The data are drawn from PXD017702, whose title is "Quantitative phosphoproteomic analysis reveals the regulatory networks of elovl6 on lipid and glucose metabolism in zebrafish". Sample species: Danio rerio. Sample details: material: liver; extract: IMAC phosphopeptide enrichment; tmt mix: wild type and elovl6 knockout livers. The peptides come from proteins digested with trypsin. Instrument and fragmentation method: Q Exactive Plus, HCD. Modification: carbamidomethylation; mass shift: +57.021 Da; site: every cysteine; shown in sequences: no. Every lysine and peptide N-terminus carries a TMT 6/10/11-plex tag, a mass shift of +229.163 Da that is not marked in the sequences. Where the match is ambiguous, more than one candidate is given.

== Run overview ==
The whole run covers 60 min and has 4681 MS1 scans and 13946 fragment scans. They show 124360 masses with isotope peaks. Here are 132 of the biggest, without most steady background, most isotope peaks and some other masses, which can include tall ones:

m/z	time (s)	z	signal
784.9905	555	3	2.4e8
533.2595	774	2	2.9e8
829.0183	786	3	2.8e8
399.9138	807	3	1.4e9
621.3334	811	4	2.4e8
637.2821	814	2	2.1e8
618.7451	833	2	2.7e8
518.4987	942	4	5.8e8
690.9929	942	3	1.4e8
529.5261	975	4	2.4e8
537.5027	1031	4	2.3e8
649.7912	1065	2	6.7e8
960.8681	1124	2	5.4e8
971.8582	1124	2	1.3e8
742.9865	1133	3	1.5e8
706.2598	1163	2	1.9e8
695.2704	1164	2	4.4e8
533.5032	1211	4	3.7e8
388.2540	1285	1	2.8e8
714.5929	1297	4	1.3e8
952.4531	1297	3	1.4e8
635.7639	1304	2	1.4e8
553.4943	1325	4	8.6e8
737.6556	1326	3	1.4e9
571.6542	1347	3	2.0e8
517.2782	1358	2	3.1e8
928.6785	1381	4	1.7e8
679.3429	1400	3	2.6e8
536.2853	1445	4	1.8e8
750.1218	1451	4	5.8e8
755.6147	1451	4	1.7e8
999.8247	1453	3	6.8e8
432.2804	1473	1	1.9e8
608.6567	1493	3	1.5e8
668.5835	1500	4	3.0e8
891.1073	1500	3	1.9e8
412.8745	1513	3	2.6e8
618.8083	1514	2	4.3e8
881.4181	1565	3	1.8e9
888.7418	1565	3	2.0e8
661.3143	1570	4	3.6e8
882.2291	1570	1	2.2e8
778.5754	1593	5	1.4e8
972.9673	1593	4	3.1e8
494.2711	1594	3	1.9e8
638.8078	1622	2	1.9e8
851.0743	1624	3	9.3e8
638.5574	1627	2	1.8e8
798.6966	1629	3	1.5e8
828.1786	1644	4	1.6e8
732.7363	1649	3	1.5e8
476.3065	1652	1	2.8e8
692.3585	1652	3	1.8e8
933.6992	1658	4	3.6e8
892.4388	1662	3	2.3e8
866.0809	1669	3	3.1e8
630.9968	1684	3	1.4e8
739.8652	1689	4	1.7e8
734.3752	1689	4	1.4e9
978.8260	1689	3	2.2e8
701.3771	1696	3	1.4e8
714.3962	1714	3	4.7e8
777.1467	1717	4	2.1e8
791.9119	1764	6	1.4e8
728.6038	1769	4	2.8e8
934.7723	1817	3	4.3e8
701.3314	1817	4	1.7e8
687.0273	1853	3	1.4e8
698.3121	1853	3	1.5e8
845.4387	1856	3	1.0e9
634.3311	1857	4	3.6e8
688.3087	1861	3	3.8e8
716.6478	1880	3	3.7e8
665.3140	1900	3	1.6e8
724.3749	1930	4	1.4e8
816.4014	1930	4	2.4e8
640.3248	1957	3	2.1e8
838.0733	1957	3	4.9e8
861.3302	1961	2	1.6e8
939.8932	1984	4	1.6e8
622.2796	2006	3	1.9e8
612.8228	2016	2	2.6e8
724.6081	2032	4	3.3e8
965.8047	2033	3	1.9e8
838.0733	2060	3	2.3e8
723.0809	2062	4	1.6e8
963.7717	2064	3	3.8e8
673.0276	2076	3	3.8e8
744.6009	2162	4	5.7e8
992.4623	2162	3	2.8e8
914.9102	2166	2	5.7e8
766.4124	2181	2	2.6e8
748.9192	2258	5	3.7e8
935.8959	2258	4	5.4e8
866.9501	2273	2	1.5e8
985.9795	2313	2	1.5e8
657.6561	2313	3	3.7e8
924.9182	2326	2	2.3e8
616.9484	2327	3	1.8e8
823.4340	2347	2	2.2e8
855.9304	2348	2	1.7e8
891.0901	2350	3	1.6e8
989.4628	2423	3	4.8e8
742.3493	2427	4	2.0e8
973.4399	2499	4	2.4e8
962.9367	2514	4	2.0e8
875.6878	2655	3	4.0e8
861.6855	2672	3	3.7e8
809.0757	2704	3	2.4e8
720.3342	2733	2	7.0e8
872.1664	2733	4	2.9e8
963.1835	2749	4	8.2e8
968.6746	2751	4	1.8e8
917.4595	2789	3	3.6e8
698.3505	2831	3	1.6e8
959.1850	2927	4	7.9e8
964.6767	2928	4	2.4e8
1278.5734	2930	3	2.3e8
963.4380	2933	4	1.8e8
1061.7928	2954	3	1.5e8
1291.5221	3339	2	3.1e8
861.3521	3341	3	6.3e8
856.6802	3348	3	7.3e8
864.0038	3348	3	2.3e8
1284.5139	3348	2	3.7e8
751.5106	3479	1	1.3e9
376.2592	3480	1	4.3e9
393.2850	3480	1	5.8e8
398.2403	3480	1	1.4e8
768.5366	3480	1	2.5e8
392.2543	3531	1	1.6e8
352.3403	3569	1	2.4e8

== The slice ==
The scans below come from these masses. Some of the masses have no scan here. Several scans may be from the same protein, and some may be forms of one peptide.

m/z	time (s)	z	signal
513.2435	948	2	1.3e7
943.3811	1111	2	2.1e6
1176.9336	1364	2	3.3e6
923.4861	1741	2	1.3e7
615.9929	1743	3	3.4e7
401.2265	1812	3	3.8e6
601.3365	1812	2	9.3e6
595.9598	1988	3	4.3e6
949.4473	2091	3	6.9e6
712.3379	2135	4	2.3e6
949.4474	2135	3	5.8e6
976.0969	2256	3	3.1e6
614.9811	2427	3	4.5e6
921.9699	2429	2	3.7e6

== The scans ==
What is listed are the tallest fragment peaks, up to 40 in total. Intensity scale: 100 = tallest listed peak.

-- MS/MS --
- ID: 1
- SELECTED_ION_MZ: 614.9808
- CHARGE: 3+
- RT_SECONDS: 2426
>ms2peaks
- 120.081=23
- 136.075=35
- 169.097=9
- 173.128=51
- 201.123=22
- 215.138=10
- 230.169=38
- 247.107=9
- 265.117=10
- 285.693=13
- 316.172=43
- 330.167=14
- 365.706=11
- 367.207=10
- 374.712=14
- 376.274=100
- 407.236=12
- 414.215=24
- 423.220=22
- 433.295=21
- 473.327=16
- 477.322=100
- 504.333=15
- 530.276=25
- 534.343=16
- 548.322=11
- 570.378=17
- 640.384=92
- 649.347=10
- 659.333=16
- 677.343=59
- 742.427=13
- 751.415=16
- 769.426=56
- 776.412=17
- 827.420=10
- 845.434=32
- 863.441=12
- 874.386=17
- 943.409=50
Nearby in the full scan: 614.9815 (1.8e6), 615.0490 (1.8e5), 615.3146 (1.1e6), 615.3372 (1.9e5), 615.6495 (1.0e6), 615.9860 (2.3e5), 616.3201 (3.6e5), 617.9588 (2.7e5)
Hits:
- SGSS[Phospho]FVSIEYTK [60%]
- SGS[Phospho]SFVSIEYTK [25%]
- S[Phospho]GSSFVSIEYTK [10%]
Explained peaks for the first candidate: 120.081 imm. F | 136.075 imm. Y | 173.128 int SI-CO | 201.123 int SI | 230.169 intact tag | 247.107 int YT-H2O | 265.117 int YT | 330.167 int SIE | 376.274 y1 | 477.322 y2 | 530.276 b4-H3PO4 | 640.384 y3 | 677.343 b5-H3PO4 | 751.415 y4-H2O | 769.426 y4 | 776.412 b6-H3PO4 | 863.441 b7-H3PO4 | 874.386 b6 | 943.409 b7-H2O

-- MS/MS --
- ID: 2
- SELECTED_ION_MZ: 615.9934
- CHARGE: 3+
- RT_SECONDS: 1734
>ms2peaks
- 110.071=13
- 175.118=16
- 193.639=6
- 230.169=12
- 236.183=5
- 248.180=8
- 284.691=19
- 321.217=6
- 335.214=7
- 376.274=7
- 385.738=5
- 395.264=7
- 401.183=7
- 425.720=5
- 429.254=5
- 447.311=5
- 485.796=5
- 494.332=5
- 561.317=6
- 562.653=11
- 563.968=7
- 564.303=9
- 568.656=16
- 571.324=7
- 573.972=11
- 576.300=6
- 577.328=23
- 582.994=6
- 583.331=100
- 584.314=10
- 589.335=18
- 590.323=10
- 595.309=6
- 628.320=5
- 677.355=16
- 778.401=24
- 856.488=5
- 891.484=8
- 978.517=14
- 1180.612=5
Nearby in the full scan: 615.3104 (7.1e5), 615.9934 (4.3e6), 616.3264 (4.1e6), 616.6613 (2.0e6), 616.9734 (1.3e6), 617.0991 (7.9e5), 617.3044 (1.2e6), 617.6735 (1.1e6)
Hits:
- RLS[Phospho]TTSLTSSQSLR [99%]
Explained peaks: 175.118 y1 | 193.639 b1++ | 230.169 intact tag | 284.691 b3-H3PO4++ | 335.214 b4-H3PO4++ | 385.738 b5-H3PO4++ | 425.720 b5-H2O++ | 429.254 b6-H3PO4++ | 485.796 b7-H3PO4++ | 576.300 b8-H2O++ | 583.331 precursor-H3PO4+++ | 590.323 y5 | 677.355 y6 | 778.401 y7 | 891.484 y8 | 978.517 y9 | 1180.612 y11

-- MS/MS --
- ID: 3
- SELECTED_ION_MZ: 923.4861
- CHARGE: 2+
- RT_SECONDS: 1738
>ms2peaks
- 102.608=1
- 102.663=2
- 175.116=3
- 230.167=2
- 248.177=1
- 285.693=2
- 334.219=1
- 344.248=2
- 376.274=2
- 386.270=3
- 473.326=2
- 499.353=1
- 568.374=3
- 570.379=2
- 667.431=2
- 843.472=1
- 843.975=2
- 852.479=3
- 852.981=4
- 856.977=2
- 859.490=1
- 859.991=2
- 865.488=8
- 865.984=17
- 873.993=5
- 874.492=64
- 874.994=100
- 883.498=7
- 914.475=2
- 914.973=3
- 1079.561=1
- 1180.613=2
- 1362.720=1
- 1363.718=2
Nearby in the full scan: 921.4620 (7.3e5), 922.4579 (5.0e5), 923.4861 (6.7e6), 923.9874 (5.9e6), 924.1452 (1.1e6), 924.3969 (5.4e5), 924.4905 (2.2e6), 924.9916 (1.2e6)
Hits:
- RLS[Phospho]TTSLTSSQSLR [90%]
Explained peaks: 175.116 y1 | 230.167 intact tag | 386.270 b1 | 499.353 b2 | 568.374 b3-H3PO4 | 874.492 precursor-H3PO4++ | 874.994 precursor-H3PO4++ isotope | 914.475 precursor-H2O++ | 914.973 precursor-NH3++ | 1079.561 y10 | 1180.613 y11 | 1362.720 y13-H3PO4 | 1363.718 y13-H3PO4 isotope

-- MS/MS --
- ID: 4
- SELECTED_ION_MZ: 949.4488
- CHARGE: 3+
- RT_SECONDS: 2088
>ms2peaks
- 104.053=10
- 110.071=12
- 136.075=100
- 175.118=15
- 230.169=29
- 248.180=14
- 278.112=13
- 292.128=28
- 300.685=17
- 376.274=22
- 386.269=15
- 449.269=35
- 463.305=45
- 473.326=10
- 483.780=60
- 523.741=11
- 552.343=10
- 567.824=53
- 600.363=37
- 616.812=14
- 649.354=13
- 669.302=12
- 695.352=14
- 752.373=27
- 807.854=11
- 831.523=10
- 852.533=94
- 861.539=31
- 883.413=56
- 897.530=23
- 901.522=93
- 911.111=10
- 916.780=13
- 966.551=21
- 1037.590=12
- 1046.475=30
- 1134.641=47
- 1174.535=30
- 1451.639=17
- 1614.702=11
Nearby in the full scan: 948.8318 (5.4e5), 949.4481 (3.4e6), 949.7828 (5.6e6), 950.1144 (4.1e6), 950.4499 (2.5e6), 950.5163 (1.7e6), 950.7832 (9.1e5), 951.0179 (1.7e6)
Hits:
- SYSQGMYQYNYPAS[Phospho]PSLHSK [99%]
Explained peaks: 104.053 imm. M | 110.071 imm. H | 136.075 imm. Y | 230.169 intact tag | 278.112 int YN | 292.128 int YQ | 300.685 y3++ | 376.274 y1 | 449.269 y6++ | 463.305 y2 | 483.780 y7-H3PO4++ | 567.824 y9-H3PO4++ | 600.363 y3 | 616.812 y9++ | 649.354 y10-H3PO4++ | 695.352 b4 | 752.373 b5 | 883.413 b6 | 897.530 y6 | 916.780 precursor-H3PO4+++ | 966.551 y7-H3PO4 | 1037.590 y8-H3PO4 | 1046.475 b7 | 1134.641 y9-H3PO4 | 1174.535 b8 | 1451.639 b10 | 1614.702 b11

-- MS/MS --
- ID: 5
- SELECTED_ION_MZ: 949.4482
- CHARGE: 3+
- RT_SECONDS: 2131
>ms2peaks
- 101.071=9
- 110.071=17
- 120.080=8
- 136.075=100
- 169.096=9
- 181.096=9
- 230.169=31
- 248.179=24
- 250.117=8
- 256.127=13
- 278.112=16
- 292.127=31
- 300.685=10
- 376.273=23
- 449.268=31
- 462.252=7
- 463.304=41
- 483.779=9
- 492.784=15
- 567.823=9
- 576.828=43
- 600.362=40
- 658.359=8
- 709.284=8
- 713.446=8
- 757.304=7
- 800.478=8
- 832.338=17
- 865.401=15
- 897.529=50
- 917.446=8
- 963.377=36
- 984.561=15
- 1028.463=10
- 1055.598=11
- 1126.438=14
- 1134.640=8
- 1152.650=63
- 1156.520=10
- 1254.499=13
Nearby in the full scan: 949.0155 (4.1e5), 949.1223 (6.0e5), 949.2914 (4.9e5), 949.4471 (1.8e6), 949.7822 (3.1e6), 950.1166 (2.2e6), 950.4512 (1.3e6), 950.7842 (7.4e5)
Same precursor as scan 4. A modification may sit on another residue here, which would move the fragments between the two sites. Shared peaks include scan 4's y1, y2, y3, y3++, y6 and y6++.
Hits:
- S[Phospho]YSQGMYQYNYPASPSLHSK [90%]
- SYS[Phospho]QGMYQYNYPASPSLHSK [5%]
Explained peaks for the first candidate: 101.071 imm. Q | 110.071 imm. H | 136.075 imm. Y | 169.096 int PA | 230.169 intact tag | 250.117 int YN-CO | 256.127 int PAS | 278.112 int YN | 292.127 int YQ | 300.685 y3++ | 376.273 y1 | 449.268 y6++ | 462.252 b2-H3PO4 | 463.304 y2 | 483.779 y7-H2O++ | 492.784 y7++ | 567.823 y9-H2O++ | 576.828 y9++ | 600.362 y3 | 658.359 y10++ | 713.446 y4 | 757.304 b4-H2O | 800.478 y5 | 832.338 b5 | 865.401 b6-H3PO4 | 897.529 y6 | 963.377 b6 | 984.561 y7 | 1028.463 b7-H3PO4 | 1055.598 y8 | 1126.438 b7 | 1134.640 y9-H2O | 1152.650 y9 | 1156.520 b8-H3PO4 | 1254.499 b8

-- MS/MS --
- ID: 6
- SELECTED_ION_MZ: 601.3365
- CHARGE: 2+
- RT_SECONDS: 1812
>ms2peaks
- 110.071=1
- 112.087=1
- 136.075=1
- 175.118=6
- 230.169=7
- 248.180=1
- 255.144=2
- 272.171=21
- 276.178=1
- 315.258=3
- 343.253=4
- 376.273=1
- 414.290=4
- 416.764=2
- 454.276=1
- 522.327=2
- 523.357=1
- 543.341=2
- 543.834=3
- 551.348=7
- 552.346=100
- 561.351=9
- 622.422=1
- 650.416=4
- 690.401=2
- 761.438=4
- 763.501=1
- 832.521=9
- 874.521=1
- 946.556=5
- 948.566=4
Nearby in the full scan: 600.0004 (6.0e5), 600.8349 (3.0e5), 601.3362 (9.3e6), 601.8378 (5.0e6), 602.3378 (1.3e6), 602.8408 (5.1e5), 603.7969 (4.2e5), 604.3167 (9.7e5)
Hits:
- LAHVLS[Phospho]PR [99%]
Explained peaks: 110.071 imm. H | 112.087 imm. R-NH3 | 175.118 y1 | 230.169 intact tag | 255.144 y2-NH3 | 272.171 y2 | 315.258 a1 | 343.253 b1 | 414.290 b2 | 416.764 b6-H3PO4++ | 454.276 y4-H3PO4 | 523.357 a3 | 551.348 b3 | 552.346 precursor-H3PO4++ | 622.422 a4 | 650.416 b4 | 690.401 y6-H3PO4 | 761.438 y7-H3PO4 | 763.501 b5 | 832.521 b6-H3PO4

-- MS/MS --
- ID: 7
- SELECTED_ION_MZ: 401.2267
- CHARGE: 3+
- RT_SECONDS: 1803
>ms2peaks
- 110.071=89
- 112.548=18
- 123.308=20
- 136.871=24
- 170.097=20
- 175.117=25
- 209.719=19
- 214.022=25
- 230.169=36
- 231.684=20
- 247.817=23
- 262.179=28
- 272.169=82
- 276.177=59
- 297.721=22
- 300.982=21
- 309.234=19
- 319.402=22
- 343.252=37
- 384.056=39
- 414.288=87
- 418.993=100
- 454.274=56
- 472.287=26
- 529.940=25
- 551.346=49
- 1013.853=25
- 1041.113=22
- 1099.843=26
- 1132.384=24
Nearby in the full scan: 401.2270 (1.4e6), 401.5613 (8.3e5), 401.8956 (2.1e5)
Same neutral mass as scan 6, in a different charge state and at about the same time. Recurring here: that scan's b1, b2, b3, y1 and y2.
Hits:
- LAHVLS[Phospho]PR [99%]
Explained peaks: 110.071 imm. H | 175.117 y1 | 230.169 intact tag | 272.169 y2 | 276.177 b3++ | 343.252 b1 | 414.288 b2 | 454.274 y4-H3PO4 | 551.346 b3

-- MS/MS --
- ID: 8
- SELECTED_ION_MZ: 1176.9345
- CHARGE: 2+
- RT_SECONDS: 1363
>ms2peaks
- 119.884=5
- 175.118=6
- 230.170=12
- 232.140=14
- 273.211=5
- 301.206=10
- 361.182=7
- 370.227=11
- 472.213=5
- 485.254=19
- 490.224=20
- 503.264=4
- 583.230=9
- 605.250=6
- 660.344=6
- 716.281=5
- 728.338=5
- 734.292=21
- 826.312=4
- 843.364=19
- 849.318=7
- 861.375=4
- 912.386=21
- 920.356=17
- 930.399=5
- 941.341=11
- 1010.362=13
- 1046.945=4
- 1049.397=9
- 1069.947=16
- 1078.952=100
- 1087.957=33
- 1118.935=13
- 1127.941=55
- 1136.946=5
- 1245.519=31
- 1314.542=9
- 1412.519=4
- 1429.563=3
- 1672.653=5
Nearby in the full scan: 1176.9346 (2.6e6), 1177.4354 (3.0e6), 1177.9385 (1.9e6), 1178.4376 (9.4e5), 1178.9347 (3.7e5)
Hits:
- AS[Phospho]DNEDS[Phospho]PVEADEDEEGR [99%]
Explained peaks: 175.118 y1 | 230.170 intact tag | 232.140 y2 | 273.211 a1 | 301.206 b1 | 361.182 y3 | 370.227 b2-H3PO4 | 472.213 y4-H2O | 485.254 b3-H3PO4 | 490.224 y4 | 583.230 b3 | 605.250 y5 | 716.281 y6-H2O | 728.338 b5-H3PO4 | 734.292 y6 | 826.312 b5 | 843.364 b6-H3PO4 | 849.318 y7 | 920.356 y8 | 941.341 b6 | 1010.362 b7-H3PO4 | 1049.397 y9 | 1127.941 precursor-H3PO4++ | 1245.519 y11 | 1314.542 y12-H3PO4 | 1412.519 y12 | 1429.563 y13-H3PO4 | 1672.653 y15-H3PO4

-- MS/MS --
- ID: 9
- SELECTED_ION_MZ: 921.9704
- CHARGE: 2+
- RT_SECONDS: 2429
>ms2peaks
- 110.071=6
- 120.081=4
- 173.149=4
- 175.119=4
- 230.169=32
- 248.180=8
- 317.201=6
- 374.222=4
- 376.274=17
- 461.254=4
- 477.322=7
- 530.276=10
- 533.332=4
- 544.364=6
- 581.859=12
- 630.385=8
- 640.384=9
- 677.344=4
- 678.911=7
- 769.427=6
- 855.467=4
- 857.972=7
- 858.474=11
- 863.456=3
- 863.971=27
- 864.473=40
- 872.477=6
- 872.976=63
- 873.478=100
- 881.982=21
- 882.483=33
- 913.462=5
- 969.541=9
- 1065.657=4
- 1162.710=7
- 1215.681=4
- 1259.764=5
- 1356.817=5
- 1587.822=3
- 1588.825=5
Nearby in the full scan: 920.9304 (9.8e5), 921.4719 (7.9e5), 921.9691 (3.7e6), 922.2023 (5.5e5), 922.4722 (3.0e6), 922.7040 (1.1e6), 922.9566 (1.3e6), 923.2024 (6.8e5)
Hits:
- SGSS[Phospho]FVSIEYTK [98%]
Explained peaks: 120.081 imm. F | 230.169 intact tag | 317.201 b1 | 374.222 b2 | 376.274 y1 | 461.254 b3 | 477.322 y2 | 530.276 b4-H3PO4 | 640.384 y3 | 677.344 b5-H3PO4 | 769.427 y4 | 872.976 precursor-H3PO4++ | 873.478 precursor-H3PO4++ isotope | 969.541 y6 | 1215.681 y8

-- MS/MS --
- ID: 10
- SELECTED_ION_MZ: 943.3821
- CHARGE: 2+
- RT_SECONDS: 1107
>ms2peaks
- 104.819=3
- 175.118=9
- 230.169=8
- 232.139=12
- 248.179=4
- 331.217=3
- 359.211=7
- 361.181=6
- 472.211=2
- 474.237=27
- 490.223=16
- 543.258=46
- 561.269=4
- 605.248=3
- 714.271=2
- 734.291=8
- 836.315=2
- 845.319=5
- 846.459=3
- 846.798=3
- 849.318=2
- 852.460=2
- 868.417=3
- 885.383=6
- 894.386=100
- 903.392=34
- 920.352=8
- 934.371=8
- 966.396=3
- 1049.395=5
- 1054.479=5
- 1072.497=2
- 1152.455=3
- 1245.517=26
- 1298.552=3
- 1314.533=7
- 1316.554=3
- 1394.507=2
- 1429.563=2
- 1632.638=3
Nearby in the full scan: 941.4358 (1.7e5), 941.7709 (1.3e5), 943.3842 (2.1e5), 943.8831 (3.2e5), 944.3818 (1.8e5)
Against scan 8, the neutral mass is about 467.10 Da lighter. Shared peaks include scan 8's y3, y4, y5, y6, y7, y8, y9 and y11. Moved by the same mass: scan 8's b5 to 359.211 (b1 here), b6 to 474.237 (b2 here).
Hits:
- EDS[Phospho]PVEADEDEEGR [99%]
Explained peaks: 175.118 y1 | 230.169 intact tag | 232.139 y2 | 331.217 a1 | 359.211 b1 | 361.181 y3 | 472.211 y4-H2O | 474.237 b2 | 490.223 y4 | 543.258 b3-H3PO4 | 605.248 y5 | 734.291 y6 | 849.318 y7 | 868.417 b6-H3PO4 | 894.386 precursor-H3PO4++ | 920.352 y8 | 934.371 precursor-H2O++ | 966.396 b6 | 1049.395 y9 | 1054.479 b8-H3PO4 | 1152.455 b8 | 1245.517 y11 | 1298.552 b10-H3PO4 | 1314.533 y12-H3PO4 | 1394.507 y12-H2O | 1429.563 y13-H3PO4

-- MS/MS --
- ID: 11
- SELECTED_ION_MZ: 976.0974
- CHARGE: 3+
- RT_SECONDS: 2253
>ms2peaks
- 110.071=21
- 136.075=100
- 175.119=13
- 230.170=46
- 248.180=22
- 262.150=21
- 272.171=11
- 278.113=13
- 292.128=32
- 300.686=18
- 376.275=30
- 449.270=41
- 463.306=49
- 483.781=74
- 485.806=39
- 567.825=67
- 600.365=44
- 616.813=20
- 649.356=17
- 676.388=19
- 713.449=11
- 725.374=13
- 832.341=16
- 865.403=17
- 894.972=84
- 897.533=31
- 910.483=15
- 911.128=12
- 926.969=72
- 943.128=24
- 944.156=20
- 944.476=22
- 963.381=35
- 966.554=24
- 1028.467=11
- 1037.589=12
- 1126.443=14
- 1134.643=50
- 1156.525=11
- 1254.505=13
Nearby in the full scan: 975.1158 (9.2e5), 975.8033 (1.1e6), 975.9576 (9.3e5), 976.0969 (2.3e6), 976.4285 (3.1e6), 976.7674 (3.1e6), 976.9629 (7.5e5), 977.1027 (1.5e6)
Relative to scan 4, this peptide measures about 79.95 Da heavier. The peaks in common include that scan's y1, y2, y3, y3++, y6, y6++ and y9++. Shifted by that mass: scan 4's b7 to 1126.443, b8 to 1254.505.
Hits:
- S[Phospho]YSQGMYQYNYPAS[Phospho]PSLHSK [55%]
- SYS[Phospho]QGMYQYNYPAS[Phospho]PSLHSK [30%]
Explained peaks for the first candidate: 110.071 imm. H | 136.075 imm. Y | 230.170 intact tag | 278.113 int YN | 292.128 int YQ | 300.686 y3++ | 376.275 y1 | 449.270 y6++ | 463.306 y2 | 483.781 y7-H3PO4++ | 567.825 y9-H3PO4++ | 600.365 y3 | 616.813 y9++ | 649.356 y10-H3PO4++ | 713.449 y4 | 832.341 b5 | 865.403 b6-H3PO4 | 897.533 y6 | 963.381 b6 | 966.554 y7-H3PO4 | 1028.467 b7-H3PO4 | 1037.589 y8-H3PO4 | 1126.443 b7 | 1134.643 y9-H3PO4 | 1156.525 b8-H3PO4 | 1254.505 b8

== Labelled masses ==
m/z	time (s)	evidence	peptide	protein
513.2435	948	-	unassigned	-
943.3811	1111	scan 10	EDS[Phospho]PVEADEDEEGR	ddrgk1
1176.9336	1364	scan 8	AS[Phospho]DNEDS[Phospho]PVEADEDEEGR	ddrgk1
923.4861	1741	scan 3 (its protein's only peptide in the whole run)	RLS[Phospho]TTSLTSSQSLR	prkd2 (rests on one peptide)
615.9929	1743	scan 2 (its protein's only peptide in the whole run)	RLS[Phospho]TTSLTSSQSLR	prkd2 (rests on one peptide)
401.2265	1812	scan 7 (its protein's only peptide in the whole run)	LAHVLS[Phospho]PR	arhgef17 (rests on one peptide)
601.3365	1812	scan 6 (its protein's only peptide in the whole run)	LAHVLS[Phospho]PR	arhgef17 (rests on one peptide)
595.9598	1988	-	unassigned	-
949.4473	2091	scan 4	SYSQGMYQYNYPAS[Phospho]PSLHSK	plekha6
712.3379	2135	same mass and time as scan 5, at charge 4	S[Phospho]YSQGMYQYNYPASPSLHSK (site uncertain)	plekha6
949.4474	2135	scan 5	S[Phospho]YSQGMYQYNYPASPSLHSK (site uncertain)	plekha6
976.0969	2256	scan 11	S[Phospho]YSQGMYQYNYPAS[Phospho]PSLHSK (site uncertain)	plekha6
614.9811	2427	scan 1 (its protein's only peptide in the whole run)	SGSS[Phospho]FVSIEYTK (site uncertain)	si:dkey-163m14.2 (rests on one peptide)
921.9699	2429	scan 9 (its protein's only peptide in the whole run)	SGSS[Phospho]FVSIEYTK	si:dkey-163m14.2 (rests on one peptide)

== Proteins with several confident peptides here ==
- Scans 8 and 10: 2 peptides of DDRGK domain-containing protein 1 (ddrgk1, Q6P0E5). These scans cover residues 75-92 of its 300 residues.